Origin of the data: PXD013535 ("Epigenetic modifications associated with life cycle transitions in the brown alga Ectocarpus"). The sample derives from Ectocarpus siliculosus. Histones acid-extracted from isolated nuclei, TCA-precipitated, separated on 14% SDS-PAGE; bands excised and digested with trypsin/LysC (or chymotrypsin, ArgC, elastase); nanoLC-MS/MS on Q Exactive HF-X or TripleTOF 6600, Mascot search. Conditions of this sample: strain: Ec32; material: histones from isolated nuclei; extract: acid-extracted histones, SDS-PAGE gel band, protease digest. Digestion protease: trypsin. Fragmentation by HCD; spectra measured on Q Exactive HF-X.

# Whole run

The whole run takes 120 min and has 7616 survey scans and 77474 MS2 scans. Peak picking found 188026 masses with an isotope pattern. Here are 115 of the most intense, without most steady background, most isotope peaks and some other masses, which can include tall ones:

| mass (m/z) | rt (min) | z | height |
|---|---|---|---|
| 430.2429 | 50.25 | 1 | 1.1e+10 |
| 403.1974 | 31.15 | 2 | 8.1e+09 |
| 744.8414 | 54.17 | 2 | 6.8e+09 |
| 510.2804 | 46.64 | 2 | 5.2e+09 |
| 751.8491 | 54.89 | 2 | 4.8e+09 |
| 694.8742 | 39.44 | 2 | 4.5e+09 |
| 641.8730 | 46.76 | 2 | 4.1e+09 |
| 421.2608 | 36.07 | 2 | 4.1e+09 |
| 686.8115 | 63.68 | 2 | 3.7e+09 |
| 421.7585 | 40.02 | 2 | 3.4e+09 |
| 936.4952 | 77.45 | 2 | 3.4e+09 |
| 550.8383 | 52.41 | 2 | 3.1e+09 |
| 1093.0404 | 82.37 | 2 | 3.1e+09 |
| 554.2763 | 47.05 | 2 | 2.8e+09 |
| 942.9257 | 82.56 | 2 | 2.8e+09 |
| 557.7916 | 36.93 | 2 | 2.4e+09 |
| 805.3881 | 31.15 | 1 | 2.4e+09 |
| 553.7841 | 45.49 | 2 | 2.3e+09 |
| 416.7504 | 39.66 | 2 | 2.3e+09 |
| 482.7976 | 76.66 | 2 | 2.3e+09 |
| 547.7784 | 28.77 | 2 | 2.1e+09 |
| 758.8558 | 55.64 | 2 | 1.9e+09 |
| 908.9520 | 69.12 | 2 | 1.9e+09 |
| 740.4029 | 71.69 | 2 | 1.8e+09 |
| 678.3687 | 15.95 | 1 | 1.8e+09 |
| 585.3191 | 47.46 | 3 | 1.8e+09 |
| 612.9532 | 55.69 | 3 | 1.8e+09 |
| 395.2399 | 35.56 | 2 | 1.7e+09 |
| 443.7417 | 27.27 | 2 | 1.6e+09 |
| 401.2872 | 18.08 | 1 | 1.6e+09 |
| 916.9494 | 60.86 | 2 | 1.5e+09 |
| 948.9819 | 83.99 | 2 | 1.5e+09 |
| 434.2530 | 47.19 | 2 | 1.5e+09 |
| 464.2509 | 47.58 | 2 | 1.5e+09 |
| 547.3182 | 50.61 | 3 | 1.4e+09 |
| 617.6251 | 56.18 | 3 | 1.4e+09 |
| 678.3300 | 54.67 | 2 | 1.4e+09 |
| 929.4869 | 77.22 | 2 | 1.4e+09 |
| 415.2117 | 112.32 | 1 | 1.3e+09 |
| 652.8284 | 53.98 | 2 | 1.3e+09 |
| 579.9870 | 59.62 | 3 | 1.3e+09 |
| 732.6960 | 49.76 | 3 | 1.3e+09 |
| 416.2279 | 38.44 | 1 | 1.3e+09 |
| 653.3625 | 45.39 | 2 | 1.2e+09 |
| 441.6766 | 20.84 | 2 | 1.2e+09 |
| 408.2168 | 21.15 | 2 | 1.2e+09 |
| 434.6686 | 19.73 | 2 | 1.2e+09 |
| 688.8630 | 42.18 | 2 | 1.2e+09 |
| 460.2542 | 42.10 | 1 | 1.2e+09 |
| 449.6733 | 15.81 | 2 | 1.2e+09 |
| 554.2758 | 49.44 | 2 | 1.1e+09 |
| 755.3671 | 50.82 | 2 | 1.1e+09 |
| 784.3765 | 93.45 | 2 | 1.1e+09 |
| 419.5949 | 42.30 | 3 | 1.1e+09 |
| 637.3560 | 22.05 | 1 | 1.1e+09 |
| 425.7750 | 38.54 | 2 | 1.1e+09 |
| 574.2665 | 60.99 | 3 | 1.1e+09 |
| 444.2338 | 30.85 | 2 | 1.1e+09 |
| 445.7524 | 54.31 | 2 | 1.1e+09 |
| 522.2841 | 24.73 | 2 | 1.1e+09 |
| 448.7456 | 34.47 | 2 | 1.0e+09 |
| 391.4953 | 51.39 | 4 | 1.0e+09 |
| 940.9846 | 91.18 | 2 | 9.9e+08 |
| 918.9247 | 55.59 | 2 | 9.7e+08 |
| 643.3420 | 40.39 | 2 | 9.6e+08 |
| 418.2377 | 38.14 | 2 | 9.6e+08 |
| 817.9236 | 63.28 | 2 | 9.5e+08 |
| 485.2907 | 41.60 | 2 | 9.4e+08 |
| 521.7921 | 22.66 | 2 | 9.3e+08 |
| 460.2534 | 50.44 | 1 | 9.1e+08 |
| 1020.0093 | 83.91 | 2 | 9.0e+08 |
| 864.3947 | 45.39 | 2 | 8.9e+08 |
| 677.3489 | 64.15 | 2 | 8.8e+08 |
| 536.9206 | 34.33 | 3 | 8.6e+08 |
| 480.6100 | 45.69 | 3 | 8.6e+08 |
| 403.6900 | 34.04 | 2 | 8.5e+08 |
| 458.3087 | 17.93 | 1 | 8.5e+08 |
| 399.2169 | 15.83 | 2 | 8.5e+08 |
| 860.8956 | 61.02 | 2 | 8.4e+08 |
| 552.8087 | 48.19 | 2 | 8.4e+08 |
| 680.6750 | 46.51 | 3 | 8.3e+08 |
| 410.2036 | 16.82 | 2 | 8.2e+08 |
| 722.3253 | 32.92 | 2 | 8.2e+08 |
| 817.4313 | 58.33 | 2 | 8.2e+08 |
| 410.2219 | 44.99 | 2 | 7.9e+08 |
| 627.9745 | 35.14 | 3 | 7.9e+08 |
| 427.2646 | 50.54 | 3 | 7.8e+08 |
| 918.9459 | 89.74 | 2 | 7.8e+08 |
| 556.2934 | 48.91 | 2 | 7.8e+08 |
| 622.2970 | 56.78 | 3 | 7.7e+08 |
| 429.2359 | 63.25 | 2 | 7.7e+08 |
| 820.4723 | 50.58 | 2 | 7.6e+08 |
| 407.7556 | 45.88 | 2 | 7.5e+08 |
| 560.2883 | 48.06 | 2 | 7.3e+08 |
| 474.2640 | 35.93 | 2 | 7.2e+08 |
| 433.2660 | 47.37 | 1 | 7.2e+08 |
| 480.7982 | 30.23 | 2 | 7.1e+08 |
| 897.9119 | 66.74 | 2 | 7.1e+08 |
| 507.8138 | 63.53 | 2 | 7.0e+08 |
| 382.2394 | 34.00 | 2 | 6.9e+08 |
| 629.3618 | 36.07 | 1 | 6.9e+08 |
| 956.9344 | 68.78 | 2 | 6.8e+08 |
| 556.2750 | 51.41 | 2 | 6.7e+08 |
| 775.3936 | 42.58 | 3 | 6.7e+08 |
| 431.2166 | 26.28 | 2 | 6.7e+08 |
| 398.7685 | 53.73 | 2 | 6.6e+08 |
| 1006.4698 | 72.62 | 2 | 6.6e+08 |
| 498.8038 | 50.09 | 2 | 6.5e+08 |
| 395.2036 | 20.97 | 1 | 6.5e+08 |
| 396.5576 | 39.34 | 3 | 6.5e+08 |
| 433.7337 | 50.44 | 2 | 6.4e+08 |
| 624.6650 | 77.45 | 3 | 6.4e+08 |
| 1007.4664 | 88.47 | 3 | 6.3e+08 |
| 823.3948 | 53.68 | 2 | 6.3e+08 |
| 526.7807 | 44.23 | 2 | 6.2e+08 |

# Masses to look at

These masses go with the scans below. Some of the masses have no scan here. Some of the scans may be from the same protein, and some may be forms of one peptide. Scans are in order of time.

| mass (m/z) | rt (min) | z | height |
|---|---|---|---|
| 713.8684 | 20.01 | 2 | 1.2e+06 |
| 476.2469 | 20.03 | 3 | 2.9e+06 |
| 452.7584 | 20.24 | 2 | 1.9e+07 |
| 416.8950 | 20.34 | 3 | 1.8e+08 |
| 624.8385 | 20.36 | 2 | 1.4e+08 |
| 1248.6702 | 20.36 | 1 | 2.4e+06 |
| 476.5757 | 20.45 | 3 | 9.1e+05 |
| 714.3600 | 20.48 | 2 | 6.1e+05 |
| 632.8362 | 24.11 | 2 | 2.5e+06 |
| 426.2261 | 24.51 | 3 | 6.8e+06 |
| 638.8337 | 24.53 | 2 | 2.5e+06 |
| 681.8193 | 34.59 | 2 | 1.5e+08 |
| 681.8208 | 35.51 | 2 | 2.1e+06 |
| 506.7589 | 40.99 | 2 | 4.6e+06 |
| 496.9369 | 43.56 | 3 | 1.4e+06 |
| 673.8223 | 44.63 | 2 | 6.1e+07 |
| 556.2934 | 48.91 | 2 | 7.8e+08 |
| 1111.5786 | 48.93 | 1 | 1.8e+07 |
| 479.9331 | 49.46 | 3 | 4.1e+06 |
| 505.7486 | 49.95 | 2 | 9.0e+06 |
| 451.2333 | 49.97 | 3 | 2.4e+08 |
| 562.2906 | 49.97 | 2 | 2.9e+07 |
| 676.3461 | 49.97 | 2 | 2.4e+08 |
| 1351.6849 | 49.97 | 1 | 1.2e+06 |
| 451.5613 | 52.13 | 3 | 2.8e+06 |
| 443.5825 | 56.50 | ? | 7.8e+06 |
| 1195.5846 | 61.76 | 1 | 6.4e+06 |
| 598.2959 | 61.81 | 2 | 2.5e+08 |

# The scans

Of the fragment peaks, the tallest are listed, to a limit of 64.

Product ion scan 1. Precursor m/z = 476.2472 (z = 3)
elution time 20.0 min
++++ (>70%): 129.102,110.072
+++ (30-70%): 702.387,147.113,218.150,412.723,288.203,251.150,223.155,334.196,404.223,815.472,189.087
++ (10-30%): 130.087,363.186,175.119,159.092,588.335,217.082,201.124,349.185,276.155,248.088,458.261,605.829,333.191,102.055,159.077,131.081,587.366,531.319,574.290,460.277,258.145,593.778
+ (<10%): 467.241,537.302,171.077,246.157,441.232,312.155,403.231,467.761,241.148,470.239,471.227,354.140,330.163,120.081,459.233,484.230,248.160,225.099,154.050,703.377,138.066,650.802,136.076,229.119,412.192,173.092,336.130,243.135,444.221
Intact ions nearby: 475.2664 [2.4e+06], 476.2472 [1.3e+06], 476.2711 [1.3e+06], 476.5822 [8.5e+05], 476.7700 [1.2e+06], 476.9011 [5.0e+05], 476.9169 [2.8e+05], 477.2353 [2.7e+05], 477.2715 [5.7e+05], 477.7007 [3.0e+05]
First choice: SEHSKGVNGALEAK (99%)
Assignments: 102.055 E immonium | 110.072 H immonium | 129.102 y1-H2O | 130.087 y1-NH3 | 147.113 y1 | 189.087 a2 | 201.124 y2-NH3 | 217.082 b2 | 218.150 y2 | 330.163 y3-NH3 | 336.130 b3-H2O | 354.140 b3 | 363.186 b7^2 | 404.223 y12^3 | 460.277 y4 | 470.239 parent-H2O^3 | 484.230 b10^2 | 531.319 y5 | 537.302 y11^2 | 588.335 y6 | 605.829 y12^2 | 702.387 y7

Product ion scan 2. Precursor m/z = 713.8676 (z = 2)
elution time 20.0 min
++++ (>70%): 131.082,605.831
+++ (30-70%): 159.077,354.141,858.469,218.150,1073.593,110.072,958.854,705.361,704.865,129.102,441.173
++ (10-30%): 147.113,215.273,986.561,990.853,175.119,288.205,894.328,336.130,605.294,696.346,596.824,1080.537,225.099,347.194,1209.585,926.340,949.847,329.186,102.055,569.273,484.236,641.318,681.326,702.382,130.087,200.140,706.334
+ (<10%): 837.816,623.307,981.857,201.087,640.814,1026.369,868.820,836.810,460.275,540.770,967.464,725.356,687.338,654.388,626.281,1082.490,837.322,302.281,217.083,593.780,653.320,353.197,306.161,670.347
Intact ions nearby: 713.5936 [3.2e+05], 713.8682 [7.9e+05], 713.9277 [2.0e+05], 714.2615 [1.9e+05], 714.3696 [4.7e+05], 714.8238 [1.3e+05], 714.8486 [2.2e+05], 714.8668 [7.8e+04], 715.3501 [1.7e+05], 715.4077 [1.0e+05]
Same neutral mass as scan 1, at another charge and at about the same time. Shared peaks include that scan's b2, b3, b10^2, y1, y2, y4, y7 and y12^2.
First choice: SEHSKGVNGALEAK (99%)
Assignments: 102.055 E immonium | 110.072 H immonium | 129.102 y1-H2O | 130.087 y1-NH3 | 147.113 y1 | 200.140 y2-H2O | 201.087 EA internal | 217.083 b2 | 218.150 y2 | 225.099 HS internal | 329.186 y3-H2O | 336.130 b3-H2O | 347.194 y3 | 354.141 b3 | 441.173 b4 | 460.275 y4 | 484.236 b10^2 | 540.770 b11^2 | 569.273 b5 | 596.824 y12-H2O^2 | 605.294 b12^2 | 605.831 y12^2 | 626.281 b6 | 640.814 b13^2 | 641.318 b13^2 M+1 | 670.347 y13^2 | 702.382 y7 | 704.865 parent-H2O^2 | 705.361 parent-NH3^2 | 725.356 b7 | 858.469 y9 | 967.464 b10 | 986.561 y10 | 1073.593 y11 | 1080.537 b11 | 1209.585 b12

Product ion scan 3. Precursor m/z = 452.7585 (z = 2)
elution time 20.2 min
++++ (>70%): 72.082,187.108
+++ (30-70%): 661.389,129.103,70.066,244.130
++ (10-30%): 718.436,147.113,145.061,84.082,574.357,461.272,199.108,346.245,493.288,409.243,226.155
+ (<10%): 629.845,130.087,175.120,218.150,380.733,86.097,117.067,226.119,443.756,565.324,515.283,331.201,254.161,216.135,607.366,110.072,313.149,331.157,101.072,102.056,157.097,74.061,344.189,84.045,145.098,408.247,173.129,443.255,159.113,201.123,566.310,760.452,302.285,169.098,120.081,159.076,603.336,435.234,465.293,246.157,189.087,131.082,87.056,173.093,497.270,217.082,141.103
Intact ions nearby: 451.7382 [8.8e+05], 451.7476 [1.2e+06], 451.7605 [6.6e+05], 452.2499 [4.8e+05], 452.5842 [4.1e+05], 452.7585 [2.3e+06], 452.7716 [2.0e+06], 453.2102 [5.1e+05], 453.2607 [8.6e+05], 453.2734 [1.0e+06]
First choice: SGVSIDKAK (99%)
Assignments: 72.082 V immonium | 84.082 K-NH3 immonium | 86.097 L/I immonium | 117.067 a2 | 129.103 y1-H2O | 130.087 y1-NH3 | 145.061 b2 | 147.113 y1 | 157.097 GV internal | 159.113 VS-CO internal | 169.098 VS-H2O internal | 187.108 VS internal | 201.123 y2-NH3 | 216.135 a3 | 218.150 y2 | 226.119 b3-H2O | 244.130 b3 | 313.149 b4-H2O | 331.201 y6^2 | 344.189 b7^2 | 346.245 y3 | 380.733 y7^2 | 409.243 y8^2 | 443.756 parent-H2O^2 | 461.272 y4 | 574.357 y5 | 661.389 y6 | 760.452 y7

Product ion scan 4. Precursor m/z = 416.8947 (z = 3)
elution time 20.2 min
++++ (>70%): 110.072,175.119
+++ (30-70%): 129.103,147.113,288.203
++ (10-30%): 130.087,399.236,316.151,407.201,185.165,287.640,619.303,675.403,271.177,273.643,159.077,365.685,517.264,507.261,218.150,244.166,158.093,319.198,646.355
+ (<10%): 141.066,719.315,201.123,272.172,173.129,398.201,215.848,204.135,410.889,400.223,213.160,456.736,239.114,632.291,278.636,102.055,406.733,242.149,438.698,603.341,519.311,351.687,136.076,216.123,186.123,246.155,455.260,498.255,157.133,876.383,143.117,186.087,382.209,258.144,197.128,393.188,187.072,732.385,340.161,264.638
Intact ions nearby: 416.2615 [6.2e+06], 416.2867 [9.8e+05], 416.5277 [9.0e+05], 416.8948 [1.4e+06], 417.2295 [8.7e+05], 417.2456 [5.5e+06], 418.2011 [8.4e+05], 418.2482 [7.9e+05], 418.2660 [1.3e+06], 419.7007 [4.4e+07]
First choice: HTTPHGVTVTAK (99%)
Assignments: 110.072 H immonium | 129.103 y1-H2O | 130.087 y1-NH3 | 147.113 y1 | 201.123 y2-NH3 | 218.150 y2 | 239.114 b2 | 258.144 GVT internal | 278.636 b5-H2O^2 | 287.640 b5^2 | 316.151 b6^2 | 319.198 y3 | 340.161 b3 | 365.685 b7^2 | 393.188 TPHG internal | 406.733 y8^2 | 407.201 b8-H2O^2 | 410.889 parent-H2O^3 | 455.260 y9^2 | 456.736 b9-H2O^2 | 507.261 b10-H2O^2 | 519.311 y5 | 675.403 y7

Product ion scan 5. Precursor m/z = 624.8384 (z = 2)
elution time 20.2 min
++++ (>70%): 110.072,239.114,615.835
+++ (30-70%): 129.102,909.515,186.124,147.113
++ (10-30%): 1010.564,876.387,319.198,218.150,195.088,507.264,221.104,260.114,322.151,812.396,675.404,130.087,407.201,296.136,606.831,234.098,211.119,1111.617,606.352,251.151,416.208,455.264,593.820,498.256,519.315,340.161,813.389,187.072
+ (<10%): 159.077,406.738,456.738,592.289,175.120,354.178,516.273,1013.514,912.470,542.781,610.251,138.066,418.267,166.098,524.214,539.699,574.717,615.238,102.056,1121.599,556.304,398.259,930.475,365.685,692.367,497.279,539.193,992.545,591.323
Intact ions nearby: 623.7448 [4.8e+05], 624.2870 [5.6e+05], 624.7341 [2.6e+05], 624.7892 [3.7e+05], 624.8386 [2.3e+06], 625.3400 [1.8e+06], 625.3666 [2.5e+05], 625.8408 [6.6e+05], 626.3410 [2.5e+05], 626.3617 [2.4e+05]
The same neutral mass as scan 4, at another charge and at about the same time. Recurring here: that scan's b7^2, y1, y2, y3, y5, y7, y8^2 and y9^2.
First choice: HTTPHGVTVTAK (99%)
Assignments: 110.072 H immonium | 129.102 y1-H2O | 130.087 y1-NH3 | 147.113 y1 | 195.088 HG internal | 211.119 a2 | 218.150 y2 | 221.104 b2-H2O | 239.114 b2 | 319.198 y3 | 322.151 b3-H2O | 340.161 b3 | 365.685 b7^2 | 406.738 y8^2 | 407.201 b8-H2O^2 | 416.208 b8^2 | 418.267 y4 | 455.264 y9^2 | 456.738 b9-H2O^2 | 507.264 b10-H2O^2 | 519.315 y5 | 542.781 b11-H2O^2 | 556.304 y11^2 | 591.323 PHGVTV internal | 615.835 parent-H2O^2 | 675.404 y7 | 909.515 y9 | 912.470 b9-H2O | 930.475 b9 | 992.545 y10-H2O | 1010.564 y10 | 1013.514 b10-H2O | 1111.617 y11

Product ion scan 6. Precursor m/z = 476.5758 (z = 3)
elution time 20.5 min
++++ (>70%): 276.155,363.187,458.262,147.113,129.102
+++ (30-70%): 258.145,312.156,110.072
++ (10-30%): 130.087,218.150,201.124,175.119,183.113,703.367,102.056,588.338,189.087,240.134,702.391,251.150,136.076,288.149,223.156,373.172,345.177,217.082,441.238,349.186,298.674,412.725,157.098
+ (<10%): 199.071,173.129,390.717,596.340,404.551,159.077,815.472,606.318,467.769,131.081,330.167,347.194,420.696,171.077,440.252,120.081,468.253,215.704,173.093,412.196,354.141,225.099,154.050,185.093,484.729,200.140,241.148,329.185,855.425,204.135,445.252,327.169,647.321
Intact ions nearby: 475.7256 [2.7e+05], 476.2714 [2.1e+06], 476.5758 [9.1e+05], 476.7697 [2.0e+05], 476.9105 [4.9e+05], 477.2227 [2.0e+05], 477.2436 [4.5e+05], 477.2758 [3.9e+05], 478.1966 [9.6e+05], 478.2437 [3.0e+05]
Relative to scan 2, the neutral mass is about 0.98 Da heavier. The peaks in common include that scan's b2, b3, y1, y2 and y3. Shifted by that mass, divided by the ion's charge: scan 2's b10^2 to 484.729, y7 to 703.367, y12^2 to 606.318.
First choice: SEHSKGVN(+0.98)GALEAK (98%)
Assignments: 102.056 E immonium | 110.072 H immonium | 129.102 y1-H2O | 130.087 y1-NH3 | 147.113 y1 | 189.087 a2 | 199.071 b2-H2O | 200.140 y2-H2O | 201.124 y2-NH3 | 217.082 b2 | 218.150 y2 | 329.185 y3-H2O | 330.167 y3-NH3 | 347.194 y3 | 354.141 b3 | 363.187 b7^2 | 404.551 y12^3 | 420.696 b8^2 | 484.729 b10^2 | 588.338 y6 | 606.318 y12^2 | 703.367 y7

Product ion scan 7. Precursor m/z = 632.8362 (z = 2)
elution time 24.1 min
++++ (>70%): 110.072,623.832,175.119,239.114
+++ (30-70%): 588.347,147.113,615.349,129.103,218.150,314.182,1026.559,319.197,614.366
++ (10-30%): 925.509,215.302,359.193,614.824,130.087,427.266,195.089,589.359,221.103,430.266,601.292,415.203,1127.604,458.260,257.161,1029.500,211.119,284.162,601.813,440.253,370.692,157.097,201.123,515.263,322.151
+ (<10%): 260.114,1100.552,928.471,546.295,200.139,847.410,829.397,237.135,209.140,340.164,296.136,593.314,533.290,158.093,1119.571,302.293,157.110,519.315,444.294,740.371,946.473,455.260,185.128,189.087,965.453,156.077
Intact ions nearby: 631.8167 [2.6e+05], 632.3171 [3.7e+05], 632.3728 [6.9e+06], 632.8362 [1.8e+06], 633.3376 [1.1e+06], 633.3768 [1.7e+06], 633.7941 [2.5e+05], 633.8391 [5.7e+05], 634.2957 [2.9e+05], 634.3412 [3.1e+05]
First choice: HTTPH(+15.99)GVTVTAK (45%); HTTP(+15.99)HGVTVTAK (25%)
Assignments for the first candidate: 110.072 H immonium | 129.103 y1-H2O | 130.087 y1-NH3 | 147.113 y1 | 157.097 GV internal | 200.139 y2-H2O | 201.123 y2-NH3 | 211.119 a2 | 218.150 y2 | 221.103 b2-H2O | 239.114 b2 | 319.197 y3 | 322.151 b3-H2O | 340.164 b3 | 415.203 b8-H2O^2 | 515.263 b10-H2O^2 | 519.315 y5 | 623.832 parent-H2O^2 | 829.397 b8-H2O | 847.410 b8 | 925.509 y9 | 928.471 b9-H2O | 946.473 b9 | 1026.559 y10 | 1100.552 b11-H2O | 1127.604 y11

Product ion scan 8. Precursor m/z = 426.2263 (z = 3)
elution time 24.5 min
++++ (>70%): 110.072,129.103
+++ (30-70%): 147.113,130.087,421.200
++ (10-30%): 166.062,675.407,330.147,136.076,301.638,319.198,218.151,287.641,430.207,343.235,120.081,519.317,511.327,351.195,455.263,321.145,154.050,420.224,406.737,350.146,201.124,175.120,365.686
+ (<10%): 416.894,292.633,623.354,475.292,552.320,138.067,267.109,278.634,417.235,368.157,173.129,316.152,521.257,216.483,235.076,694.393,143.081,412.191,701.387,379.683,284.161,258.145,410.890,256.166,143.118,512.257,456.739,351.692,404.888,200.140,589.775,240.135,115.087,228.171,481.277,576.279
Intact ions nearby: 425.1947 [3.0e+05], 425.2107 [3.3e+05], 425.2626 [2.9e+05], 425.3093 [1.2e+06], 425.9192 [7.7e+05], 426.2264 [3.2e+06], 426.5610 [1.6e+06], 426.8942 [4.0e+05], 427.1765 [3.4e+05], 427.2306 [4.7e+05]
Against scan 4, the neutral mass is about 27.99 Da heavier. The peaks in common include scan 4's y1, y2, y3, y5, y7, y8^2 and y9^2. Moved by the same mass, divided by the ion's charge: that scan's b2 to 267.109, b3 to 368.157, b5^2 to 301.638, b6^2 to 330.147, b7^2 to 379.683.
First choice: (+27.99)-HTTPHGVTVTAK (85%)
Assignments: 110.072 H immonium | 129.103 y1-H2O | 130.087 y1-NH3 | 138.067 a1 | 147.113 y1 | 166.062 b1 | 200.140 y2-H2O | 201.124 y2-NH3 | 218.151 y2 | 240.135 GVT-H2O internal | 258.145 GVT internal | 267.109 b2 | 292.633 b5-H2O^2 | 301.638 b5^2 | 319.198 y3 | 321.145 b6-H2O^2 | 330.147 b6^2 | 350.146 b3-H2O | 368.157 b3 | 379.683 b7^2 | 406.737 y8^2 | 420.224 parent-H2O^3 | 421.200 b8-H2O^2 | 430.207 b8^2 | 455.263 y9^2 | 519.317 y5 | 521.257 b10-H2O^2 | 675.407 y7

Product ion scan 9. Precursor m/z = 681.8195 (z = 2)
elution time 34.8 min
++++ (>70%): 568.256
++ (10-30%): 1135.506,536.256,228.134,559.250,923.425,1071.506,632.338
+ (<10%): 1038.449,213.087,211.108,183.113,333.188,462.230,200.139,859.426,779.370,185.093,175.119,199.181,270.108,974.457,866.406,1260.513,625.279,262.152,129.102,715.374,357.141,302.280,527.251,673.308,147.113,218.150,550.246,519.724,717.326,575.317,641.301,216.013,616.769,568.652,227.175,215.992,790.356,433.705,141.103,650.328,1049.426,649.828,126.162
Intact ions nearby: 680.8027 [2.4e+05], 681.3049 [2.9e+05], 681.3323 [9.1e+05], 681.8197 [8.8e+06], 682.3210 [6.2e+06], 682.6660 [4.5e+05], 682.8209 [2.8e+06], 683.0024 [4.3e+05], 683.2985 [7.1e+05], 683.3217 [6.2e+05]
First choice: LNPDGSM(+15.99)GLEASR (99%)
Assignments: 175.119 y1 | 185.093 PD-CO internal | 200.139 a2 | 211.108 b2-NH3 | 213.087 PD internal | 228.134 b2 | 262.152 y2 | 270.108 PDG internal | 333.188 y3 | 357.141 PDGS internal | 433.705 y8^2 | 462.230 y4 | 519.724 y10^2 | 536.256 y11-CH4SO^2 | 559.250 y11-H2O^2 | 568.256 y11^2 | 575.317 y5 | 616.769 y12-NH3^2 | 625.279 y12^2 | 632.338 y6 | 673.308 parent-NH3^2 | 715.374 y7-CH4SO | 779.370 y7 | 859.426 y9-CH4SO | 866.406 y8 | 923.425 y9 | 974.457 y10-CH4SO | 1038.449 y10 | 1071.506 y11-CH4SO | 1135.506 y11

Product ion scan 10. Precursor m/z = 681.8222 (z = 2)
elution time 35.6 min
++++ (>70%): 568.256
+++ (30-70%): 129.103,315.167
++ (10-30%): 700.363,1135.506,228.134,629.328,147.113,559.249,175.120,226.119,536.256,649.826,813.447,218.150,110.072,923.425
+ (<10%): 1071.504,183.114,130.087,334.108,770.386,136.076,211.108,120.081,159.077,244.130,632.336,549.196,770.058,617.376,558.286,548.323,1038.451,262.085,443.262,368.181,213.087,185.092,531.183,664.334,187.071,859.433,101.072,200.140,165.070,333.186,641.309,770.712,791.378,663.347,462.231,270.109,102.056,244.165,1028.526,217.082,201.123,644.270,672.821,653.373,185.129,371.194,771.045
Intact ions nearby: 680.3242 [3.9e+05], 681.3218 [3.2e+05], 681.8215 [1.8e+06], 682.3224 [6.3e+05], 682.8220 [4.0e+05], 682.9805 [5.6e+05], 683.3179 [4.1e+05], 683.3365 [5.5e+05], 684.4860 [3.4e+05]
The same precursor as scan 9. Recurring here: that scan's y1, y3, y4, y6, y9, y10, y11 and y11^2.
First choice: LNPDGSM(+15.99)GLEASR (99%)
Assignments: 102.056 E immonium | 175.120 y1 | 200.140 a2 | 211.108 b2-NH3 | 228.134 b2 | 270.109 PDG internal | 333.186 y3 | 371.194 GLEA internal | 462.231 y4 | 536.256 y11-CH4SO^2 | 558.286 y5-NH3 | 559.249 y11-H2O^2 | 568.256 y11^2 | 632.336 y6 | 672.821 parent-H2O^2 | 859.433 y9-CH4SO | 923.425 y9 | 1038.451 y10 | 1071.504 y11-CH4SO | 1135.506 y11

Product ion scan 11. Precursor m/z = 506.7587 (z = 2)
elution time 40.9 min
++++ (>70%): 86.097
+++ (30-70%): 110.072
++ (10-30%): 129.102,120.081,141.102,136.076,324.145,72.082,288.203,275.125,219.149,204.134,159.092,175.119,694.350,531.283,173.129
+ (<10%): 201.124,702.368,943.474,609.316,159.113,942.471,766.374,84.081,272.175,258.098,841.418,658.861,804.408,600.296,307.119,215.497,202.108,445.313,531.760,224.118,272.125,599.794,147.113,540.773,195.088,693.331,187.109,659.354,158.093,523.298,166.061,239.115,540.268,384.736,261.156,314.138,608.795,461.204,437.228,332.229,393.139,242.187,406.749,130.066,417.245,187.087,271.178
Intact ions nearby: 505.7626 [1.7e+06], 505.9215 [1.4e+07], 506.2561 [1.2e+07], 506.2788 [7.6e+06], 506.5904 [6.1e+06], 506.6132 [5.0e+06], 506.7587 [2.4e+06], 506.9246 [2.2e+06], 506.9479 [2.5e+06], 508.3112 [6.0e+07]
First choice: VFYNDLNK (30%)
Assignments: 72.082 V immonium | 84.081 K-NH3 immonium | 86.097 L/I immonium | 120.081 F immonium | 129.102 y1-H2O | 136.076 Y immonium | 147.113 y1 | 219.149 a2 | 261.156 y2 | 393.139 YND internal | 766.374 y6

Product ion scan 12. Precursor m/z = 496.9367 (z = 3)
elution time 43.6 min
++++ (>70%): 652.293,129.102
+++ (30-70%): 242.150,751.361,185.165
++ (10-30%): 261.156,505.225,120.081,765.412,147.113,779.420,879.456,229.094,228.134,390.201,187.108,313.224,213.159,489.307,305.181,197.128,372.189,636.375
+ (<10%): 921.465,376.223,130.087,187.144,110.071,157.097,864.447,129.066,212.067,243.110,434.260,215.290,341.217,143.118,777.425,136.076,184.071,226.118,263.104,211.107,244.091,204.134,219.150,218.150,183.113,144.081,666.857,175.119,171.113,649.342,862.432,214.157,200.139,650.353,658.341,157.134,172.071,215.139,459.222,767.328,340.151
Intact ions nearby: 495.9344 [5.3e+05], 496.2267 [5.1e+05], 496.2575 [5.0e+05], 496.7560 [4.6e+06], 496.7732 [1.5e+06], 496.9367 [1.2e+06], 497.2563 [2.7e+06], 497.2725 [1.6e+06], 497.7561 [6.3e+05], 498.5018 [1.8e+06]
First choice: GVNGALEAKFFHAK (90%)
Assignments: 110.071 H immonium | 120.081 F immonium | 129.102 a2 | 130.087 y1-NH3 | 147.113 y1 | 157.097 b2 | 200.139 y2-H2O | 218.150 y2 | 649.342 y5 | 658.341 y12-NH3^2 | 666.857 y12^2
Probably mixed in: INEFLATGK, 2+, precursor 496.77. Ions: 204.134 y2 | 228.134 b2 | 305.181 y3 | 489.307 y5 | 636.375 y6 | 765.412 y7 | 879.456 y8

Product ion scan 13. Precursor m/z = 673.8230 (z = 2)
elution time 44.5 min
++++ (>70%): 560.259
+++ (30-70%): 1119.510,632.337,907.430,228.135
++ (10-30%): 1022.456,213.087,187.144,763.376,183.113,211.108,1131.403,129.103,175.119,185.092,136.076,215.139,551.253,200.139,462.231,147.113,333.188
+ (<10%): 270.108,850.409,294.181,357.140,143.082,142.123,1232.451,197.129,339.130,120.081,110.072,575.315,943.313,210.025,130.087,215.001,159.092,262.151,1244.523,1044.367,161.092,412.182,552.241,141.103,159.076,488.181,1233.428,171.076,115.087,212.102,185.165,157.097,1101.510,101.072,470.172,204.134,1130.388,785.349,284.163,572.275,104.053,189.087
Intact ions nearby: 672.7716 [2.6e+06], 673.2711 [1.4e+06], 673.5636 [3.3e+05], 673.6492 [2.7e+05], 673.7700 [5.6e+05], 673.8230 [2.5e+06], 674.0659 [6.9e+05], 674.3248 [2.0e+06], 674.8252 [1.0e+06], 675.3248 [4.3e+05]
Against scan 9, this peptide measures about 15.99 Da lighter. The peaks in common include scan 9's b2, y1, y2, y3, y4, y5 and y6. Moved by the same mass: that scan's y7 to 763.376, y8 to 850.409, y9 to 907.430, y10 to 1022.456, y11 to 1119.510.
First choice: LNPDGSMGLEASR (99%)
Assignments: 104.053 M immonium | 159.076 AS internal | 175.119 y1 | 185.092 PD-CO internal | 200.139 a2 | 211.108 b2-NH3 | 212.102 NP internal | 213.087 PD internal | 228.135 b2 | 262.151 y2 | 270.108 PDG internal | 333.188 y3 | 357.140 PDGS internal | 462.231 y4 | 488.181 PDGSM internal | 551.253 y11-H2O^2 | 560.259 y11^2 | 575.315 y5 | 632.337 y6 | 763.376 y7 | 850.409 y8 | 907.430 y9 | 1022.456 y10 | 1101.510 y11-H2O | 1119.510 y11

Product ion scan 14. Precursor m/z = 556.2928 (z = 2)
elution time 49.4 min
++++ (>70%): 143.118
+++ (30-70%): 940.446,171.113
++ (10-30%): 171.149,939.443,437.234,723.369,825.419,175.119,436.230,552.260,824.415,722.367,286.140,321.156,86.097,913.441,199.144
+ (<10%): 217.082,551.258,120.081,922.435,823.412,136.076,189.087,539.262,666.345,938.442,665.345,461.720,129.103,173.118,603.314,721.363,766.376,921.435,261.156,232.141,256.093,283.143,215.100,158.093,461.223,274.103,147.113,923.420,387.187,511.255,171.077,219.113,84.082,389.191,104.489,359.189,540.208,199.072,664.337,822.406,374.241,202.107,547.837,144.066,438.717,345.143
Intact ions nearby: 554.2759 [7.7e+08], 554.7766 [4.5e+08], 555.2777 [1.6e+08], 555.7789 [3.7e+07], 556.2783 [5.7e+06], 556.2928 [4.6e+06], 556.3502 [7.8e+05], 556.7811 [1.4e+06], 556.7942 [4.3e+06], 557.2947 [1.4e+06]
First choice: VVFYNDLNK (85%)
Assignments: 84.082 K-NH3 immonium | 86.097 L/I immonium | 120.081 F immonium | 129.103 y1-H2O | 136.076 Y immonium | 147.113 y1 | 171.149 a2 | 199.144 b2 | 261.156 y2 | 374.241 y3 | 603.314 y5 | 766.376 y6 | 913.441 y7

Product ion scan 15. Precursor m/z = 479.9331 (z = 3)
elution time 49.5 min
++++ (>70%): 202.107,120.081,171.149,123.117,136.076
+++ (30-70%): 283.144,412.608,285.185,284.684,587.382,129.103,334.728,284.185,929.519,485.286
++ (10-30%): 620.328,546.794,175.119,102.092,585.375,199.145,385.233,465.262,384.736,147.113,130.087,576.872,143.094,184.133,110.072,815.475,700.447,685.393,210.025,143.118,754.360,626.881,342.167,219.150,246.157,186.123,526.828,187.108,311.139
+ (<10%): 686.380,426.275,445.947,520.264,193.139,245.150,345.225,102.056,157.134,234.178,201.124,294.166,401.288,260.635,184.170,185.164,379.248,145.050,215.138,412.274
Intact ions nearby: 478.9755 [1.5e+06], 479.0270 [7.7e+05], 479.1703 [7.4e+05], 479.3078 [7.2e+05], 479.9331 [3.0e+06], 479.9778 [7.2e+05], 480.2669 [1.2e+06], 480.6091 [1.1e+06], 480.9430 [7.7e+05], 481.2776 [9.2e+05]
Relative to scan 14, the neutral mass is about 326.21 Da heavier. Recurring here: that scan's b2. Shifted by that mass: that scan's y3 to 700.447 (y6 here), y5 to 929.519 (y8 here).
First choice: VVFYNDLNKVAR (99%)
Assignments: 120.081 F immonium | 136.076 Y immonium | 171.149 a2 | 175.119 y1 | 199.145 b2 | 246.157 y2 | 345.225 y3 | 465.262 y8^2 | 546.794 y9^2 | 620.328 y10^2 | 700.447 y6 | 815.475 y7 | 929.519 y8

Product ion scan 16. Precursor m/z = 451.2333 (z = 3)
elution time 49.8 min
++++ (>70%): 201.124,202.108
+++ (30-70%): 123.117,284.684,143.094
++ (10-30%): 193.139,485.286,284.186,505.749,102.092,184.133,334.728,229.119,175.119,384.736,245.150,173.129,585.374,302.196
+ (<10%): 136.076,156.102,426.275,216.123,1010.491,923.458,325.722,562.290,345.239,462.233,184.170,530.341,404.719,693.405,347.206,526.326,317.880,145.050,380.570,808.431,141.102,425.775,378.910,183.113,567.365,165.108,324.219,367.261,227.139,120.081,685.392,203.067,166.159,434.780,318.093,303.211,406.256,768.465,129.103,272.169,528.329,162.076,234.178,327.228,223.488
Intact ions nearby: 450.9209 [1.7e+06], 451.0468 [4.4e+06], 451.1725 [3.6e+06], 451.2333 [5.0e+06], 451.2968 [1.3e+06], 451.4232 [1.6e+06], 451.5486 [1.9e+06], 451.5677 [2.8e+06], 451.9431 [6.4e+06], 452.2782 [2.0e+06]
First choice: DILSDDYNLKR (99%)
Assignments: 136.076 Y immonium | 175.119 y1 | 201.124 a2 | 229.119 b2 | 303.211 y2 | 318.093 SDD internal | 347.206 y5^2 | 404.719 y6^2 | 462.233 y7^2 | 505.749 y8^2 | 530.341 y4 | 562.290 y9^2 | 693.405 y5 | 808.431 y6 | 923.458 y7 | 1010.491 y8

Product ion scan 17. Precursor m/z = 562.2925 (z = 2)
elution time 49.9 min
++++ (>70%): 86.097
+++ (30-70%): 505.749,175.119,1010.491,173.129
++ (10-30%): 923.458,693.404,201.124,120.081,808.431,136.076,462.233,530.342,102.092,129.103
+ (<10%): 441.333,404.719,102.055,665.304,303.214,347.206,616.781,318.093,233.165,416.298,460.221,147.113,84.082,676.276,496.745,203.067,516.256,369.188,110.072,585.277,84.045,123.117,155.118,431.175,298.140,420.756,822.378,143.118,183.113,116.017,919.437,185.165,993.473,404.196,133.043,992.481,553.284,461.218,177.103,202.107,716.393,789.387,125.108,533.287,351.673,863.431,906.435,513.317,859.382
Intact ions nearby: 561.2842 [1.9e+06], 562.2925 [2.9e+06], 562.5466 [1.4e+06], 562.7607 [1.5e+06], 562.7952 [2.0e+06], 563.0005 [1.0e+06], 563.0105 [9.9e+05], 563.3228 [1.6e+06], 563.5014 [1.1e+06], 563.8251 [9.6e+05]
Compared with scan 16, the neutral mass is about 228.11 Da lighter. The two peak together, so the shorter may have broken off the longer in the ion source. Shared peaks include scan 16's y5, y5^2, y6, y6^2, y7, y7^2, y8 and y8^2.
First choice: LSDDYNLKR (99%)
Assignments: 84.082 K-NH3 immonium | 86.097 L/I immonium | 136.076 Y immonium | 173.129 a2 | 175.119 y1 | 183.113 b2-H2O | 201.124 b2 | 203.067 SD internal | 298.140 b3-H2O | 303.214 y2 | 318.093 SDD internal | 347.206 y5^2 | 404.719 y6^2 | 416.298 y3 | 431.175 b4 | 462.233 y7^2 | 496.745 y8-H2O^2 | 505.749 y8^2 | 513.317 y4-NH3 | 530.342 y4 | 553.284 parent-H2O^2 | 693.404 y5 | 808.431 y6 | 906.435 y7-NH3 | 923.458 y7 | 992.481 y8-H2O | 993.473 y8-NH3 | 1010.491 y8

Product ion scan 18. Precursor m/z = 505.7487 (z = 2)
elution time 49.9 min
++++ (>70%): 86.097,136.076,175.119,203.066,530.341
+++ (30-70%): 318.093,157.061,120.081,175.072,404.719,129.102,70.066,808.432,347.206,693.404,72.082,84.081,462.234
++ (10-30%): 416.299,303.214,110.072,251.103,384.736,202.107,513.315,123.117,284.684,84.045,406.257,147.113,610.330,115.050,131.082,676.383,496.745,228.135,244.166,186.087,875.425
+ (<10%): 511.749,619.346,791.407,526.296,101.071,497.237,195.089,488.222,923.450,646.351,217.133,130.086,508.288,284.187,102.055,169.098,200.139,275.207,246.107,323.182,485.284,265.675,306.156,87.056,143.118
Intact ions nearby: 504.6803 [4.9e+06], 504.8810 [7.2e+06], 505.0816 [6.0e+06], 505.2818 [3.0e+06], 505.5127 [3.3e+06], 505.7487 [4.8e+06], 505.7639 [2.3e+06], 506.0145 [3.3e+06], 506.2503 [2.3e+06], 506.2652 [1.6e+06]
Against scan 17, this peptide measures about 113.09 Da lighter. The two peak together, so the shorter may have broken off the longer in the ion source. Recurring here: that scan's y3, y4, y5, y5^2, y6, y6^2, y7 and y7^2. Moved by the same mass: scan 17's b4 to 318.093 (b3 here).
First choice: SDDYNLKR (99%)
Assignments: 84.081 K-NH3 immonium | 86.097 L/I immonium | 87.056 N immonium | 136.076 Y immonium | 175.072 a2 | 175.119 y1 | 200.139 NL-CO internal | 203.066 b2 | 228.135 NL internal | 265.675 y4^2 | 303.214 y2 | 318.093 b3 | 347.206 y5^2 | 404.719 y6^2 | 416.299 y3 | 462.234 y7^2 | 496.745 parent-H2O^2 | 497.237 parent-NH3^2 | 513.315 y4-NH3 | 530.341 y4 | 676.383 y5-NH3 | 693.404 y5 | 791.407 y6-NH3 | 808.432 y6 | 923.450 y7

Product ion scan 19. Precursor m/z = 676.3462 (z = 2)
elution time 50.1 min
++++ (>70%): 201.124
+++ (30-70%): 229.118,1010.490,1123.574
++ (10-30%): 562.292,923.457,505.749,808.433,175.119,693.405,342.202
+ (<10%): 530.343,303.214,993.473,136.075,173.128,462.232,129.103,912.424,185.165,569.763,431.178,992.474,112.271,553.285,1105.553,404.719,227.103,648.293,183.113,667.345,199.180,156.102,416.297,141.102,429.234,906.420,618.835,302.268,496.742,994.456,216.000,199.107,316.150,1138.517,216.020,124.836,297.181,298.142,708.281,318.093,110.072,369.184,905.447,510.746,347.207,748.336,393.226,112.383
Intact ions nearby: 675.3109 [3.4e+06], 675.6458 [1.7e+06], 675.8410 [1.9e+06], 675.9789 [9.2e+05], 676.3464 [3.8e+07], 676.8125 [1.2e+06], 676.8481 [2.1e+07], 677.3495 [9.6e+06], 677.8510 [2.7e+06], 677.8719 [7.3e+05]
Same neutral mass as scan 16, at another charge and at about the same time. Shared peaks include scan 16's y5^2, y6, y6^2, y7, y7^2, y8, y8^2 and y9^2.
First choice: DILSDDYNLKR (99%)
Assignments: 136.075 Y immonium | 175.119 y1 | 201.124 a2 | 229.118 b2 | 298.142 LSD-H2O internal | 303.214 y2 | 316.150 LSD internal | 318.093 SDD internal | 342.202 b3 | 347.207 y5^2 | 404.719 y6^2 | 416.297 y3 | 429.234 b4 | 431.178 LSDD internal | 462.232 y7^2 | 496.742 y8-H2O^2 | 505.749 y8^2 | 530.343 y4 | 553.285 y9-H2O^2 | 562.292 y9^2 | 618.835 y10^2 | 667.345 parent-H2O^2 | 693.405 y5 | 808.433 y6 | 905.447 y7-H2O | 923.457 y7 | 992.474 y8-H2O | 993.473 y8-NH3 | 1010.490 y8 | 1123.574 y9

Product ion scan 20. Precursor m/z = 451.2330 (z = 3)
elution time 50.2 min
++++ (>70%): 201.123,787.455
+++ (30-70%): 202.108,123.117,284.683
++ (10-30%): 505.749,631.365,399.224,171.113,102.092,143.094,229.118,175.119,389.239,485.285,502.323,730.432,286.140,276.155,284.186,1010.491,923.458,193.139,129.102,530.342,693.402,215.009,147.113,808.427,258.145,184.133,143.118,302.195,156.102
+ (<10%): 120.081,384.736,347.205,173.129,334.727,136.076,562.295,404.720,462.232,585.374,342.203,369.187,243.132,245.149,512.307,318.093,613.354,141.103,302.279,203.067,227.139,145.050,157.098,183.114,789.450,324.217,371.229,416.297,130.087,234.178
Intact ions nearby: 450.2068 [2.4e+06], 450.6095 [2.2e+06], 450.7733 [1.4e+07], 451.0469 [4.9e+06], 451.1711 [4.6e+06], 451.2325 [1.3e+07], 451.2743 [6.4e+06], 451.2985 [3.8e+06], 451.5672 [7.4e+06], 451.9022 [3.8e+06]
Same neutral mass as scan 19, at another charge and at about the same time. The peaks in common include that scan's y5^2, y6, y6^2, y7, y7^2, y8, y8^2 and y9^2.
First choice: DILSDDYNLKR (99%)
Assignments: 136.076 Y immonium | 175.119 y1 | 201.123 a2 | 229.118 b2 | 318.093 SDD internal | 342.203 b3 | 347.205 y5^2 | 404.720 y6^2 | 416.297 y3 | 462.232 y7^2 | 505.749 y8^2 | 530.342 y4 | 562.295 y9^2 | 693.402 y5 | 808.427 y6 | 923.458 y7 | 1010.491 y8

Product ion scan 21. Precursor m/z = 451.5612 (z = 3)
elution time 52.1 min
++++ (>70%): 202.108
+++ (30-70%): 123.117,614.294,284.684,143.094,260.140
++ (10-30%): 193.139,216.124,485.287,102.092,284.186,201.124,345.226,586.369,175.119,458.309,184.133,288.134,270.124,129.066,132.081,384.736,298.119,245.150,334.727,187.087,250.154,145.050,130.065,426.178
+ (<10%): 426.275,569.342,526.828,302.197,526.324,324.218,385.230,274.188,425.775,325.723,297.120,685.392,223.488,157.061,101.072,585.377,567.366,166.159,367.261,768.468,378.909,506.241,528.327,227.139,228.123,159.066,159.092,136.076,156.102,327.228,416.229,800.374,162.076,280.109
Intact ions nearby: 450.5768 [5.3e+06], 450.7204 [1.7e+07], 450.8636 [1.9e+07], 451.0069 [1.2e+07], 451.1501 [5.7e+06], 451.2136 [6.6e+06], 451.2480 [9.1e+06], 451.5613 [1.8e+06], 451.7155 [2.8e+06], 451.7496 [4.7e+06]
First choice: no confident match

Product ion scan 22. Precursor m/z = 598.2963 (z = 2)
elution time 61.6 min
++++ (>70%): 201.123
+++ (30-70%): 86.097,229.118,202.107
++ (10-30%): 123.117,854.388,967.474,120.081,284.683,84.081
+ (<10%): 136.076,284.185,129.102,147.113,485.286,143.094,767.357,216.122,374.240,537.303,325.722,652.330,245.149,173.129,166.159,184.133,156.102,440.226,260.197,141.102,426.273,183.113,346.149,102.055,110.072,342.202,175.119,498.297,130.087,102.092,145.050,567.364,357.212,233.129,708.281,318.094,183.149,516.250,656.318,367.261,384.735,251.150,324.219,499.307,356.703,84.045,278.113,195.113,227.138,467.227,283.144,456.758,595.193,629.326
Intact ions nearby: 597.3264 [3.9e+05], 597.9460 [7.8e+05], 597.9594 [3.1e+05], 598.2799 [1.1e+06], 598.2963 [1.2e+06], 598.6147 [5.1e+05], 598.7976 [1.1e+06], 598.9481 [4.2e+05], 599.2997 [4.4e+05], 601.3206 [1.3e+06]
Against scan 20, this peptide measures about 156.10 Da lighter. Shared peaks include that scan's b2 and b3. Moved by the same mass: scan 20's y3 to 260.197 (y2 here), y4 to 374.240 (y3 here), y5 to 537.303 (y4 here), y6 to 652.330 (y5 here), y7 to 767.357 (y6 here).
First choice: DILSDDYNLK (99%)
Assignments: 84.081 K-NH3 immonium | 86.097 L/I immonium | 129.102 y1-H2O | 130.087 y1-NH3 | 136.076 Y immonium | 147.113 y1 | 201.123 a2 | 229.118 b2 | 260.197 y2 | 278.113 YN internal | 318.094 SDD internal | 342.202 b3 | 357.212 y3-NH3 | 374.240 y3 | 537.303 y4 | 652.330 y5 | 767.357 y6 | 854.388 y7 | 967.474 y8

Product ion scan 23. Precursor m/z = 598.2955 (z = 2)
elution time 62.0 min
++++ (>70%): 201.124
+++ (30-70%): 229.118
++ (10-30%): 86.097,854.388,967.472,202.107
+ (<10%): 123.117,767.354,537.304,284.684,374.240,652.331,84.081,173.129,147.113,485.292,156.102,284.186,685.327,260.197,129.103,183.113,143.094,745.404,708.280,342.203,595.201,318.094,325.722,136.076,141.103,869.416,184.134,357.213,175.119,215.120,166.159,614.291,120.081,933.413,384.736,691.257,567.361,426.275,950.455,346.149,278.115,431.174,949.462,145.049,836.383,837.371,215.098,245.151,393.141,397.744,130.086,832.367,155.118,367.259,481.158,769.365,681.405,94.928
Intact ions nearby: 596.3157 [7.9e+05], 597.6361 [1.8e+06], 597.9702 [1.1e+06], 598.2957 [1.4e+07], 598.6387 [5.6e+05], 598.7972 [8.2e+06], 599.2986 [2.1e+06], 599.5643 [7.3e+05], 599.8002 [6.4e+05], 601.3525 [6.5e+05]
Same precursor as scan 22 and at about the same time. Shared peaks include scan 22's y1, y2, y3, y4, y5, y6, y7 and y8.
First choice: DILSDDYNLK (99%)
Assignments: 84.081 K-NH3 immonium | 86.097 L/I immonium | 129.103 y1-H2O | 130.086 y1-NH3 | 136.076 Y immonium | 147.113 y1 | 201.124 a2 | 229.118 b2 | 260.197 y2 | 278.115 YN internal | 318.094 SDD internal | 342.203 b3 | 357.213 y3-NH3 | 374.240 y3 | 393.141 DYN internal | 431.174 LSDD internal | 481.158 SDDY internal | 537.304 y4 | 652.331 y5 | 767.354 y6 | 836.383 y7-H2O | 854.388 y7 | 949.462 y8-H2O | 950.455 y8-NH3 | 967.472 y8

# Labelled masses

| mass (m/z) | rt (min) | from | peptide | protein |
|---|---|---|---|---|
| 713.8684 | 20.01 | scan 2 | SEHSKGVNGALEAK | VDAC |
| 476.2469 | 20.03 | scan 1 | SEHSKGVNGALEAK | VDAC |
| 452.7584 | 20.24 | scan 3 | SGVSIDKAK | VDAC |
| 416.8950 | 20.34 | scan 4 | HTTPHGVTVTAK | VDAC |
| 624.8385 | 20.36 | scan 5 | HTTPHGVTVTAK | VDAC |
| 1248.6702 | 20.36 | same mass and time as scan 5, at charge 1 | HTTPHGVTVTAK | VDAC |
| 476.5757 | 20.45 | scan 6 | SEHSKGVN(+0.98)GALEAK | VDAC |
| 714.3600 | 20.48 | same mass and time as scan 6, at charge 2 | SEHSKGVN(+0.98)GALEAK | VDAC |
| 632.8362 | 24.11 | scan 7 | HTTPH(+15.99)GVTVTAK (only a guess) | VDAC, if the peptide is right |
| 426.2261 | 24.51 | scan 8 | (+27.99)-HTTPHGVTVTAK | VDAC |
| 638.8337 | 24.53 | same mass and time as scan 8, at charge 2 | (+27.99)-HTTPHGVTVTAK | VDAC |
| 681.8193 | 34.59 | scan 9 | LNPDGSM(+15.99)GLEASR | VDAC |
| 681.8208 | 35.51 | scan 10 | LNPDGSM(+15.99)GLEASR | VDAC |
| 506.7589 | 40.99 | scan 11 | VFYNDLNK (only a guess) | VDAC, if the peptide is right |
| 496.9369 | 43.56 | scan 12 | GVNGALEAKFFHAK | VDAC |
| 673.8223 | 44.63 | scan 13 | LNPDGSMGLEASR | VDAC |
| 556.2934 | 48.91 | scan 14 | VVFYNDLNK | VDAC |
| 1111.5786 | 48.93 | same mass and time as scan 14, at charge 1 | VVFYNDLNK | VDAC |
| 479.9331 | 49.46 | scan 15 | VVFYNDLNKVAR | VDAC |
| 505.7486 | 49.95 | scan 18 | SDDYNLKR | VDAC |
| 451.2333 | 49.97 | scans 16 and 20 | DILSDDYNLKR | VDAC |
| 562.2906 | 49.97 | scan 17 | LSDDYNLKR | VDAC |
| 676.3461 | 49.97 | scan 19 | DILSDDYNLKR | VDAC |
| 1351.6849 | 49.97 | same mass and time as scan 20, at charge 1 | DILSDDYNLKR | VDAC |
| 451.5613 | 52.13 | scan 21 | unknown | - |
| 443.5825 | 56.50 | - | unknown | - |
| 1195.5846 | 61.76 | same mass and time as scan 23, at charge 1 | DILSDDYNLK | VDAC |
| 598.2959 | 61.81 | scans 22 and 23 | DILSDDYNLK | VDAC |

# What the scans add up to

- Scans 1, 2, 3, 4, 5, 6, 8, 9, 10, 12, 13, 14, 15, 16, 17, 18, 19, 20, 22 and 23: 11 peptides of Voltage dependent anion channel (VDAC, D8LG27). These scans cover residues 51-73 and 79-131 of its 320 residues. Scans 7 and 11 may belong here too.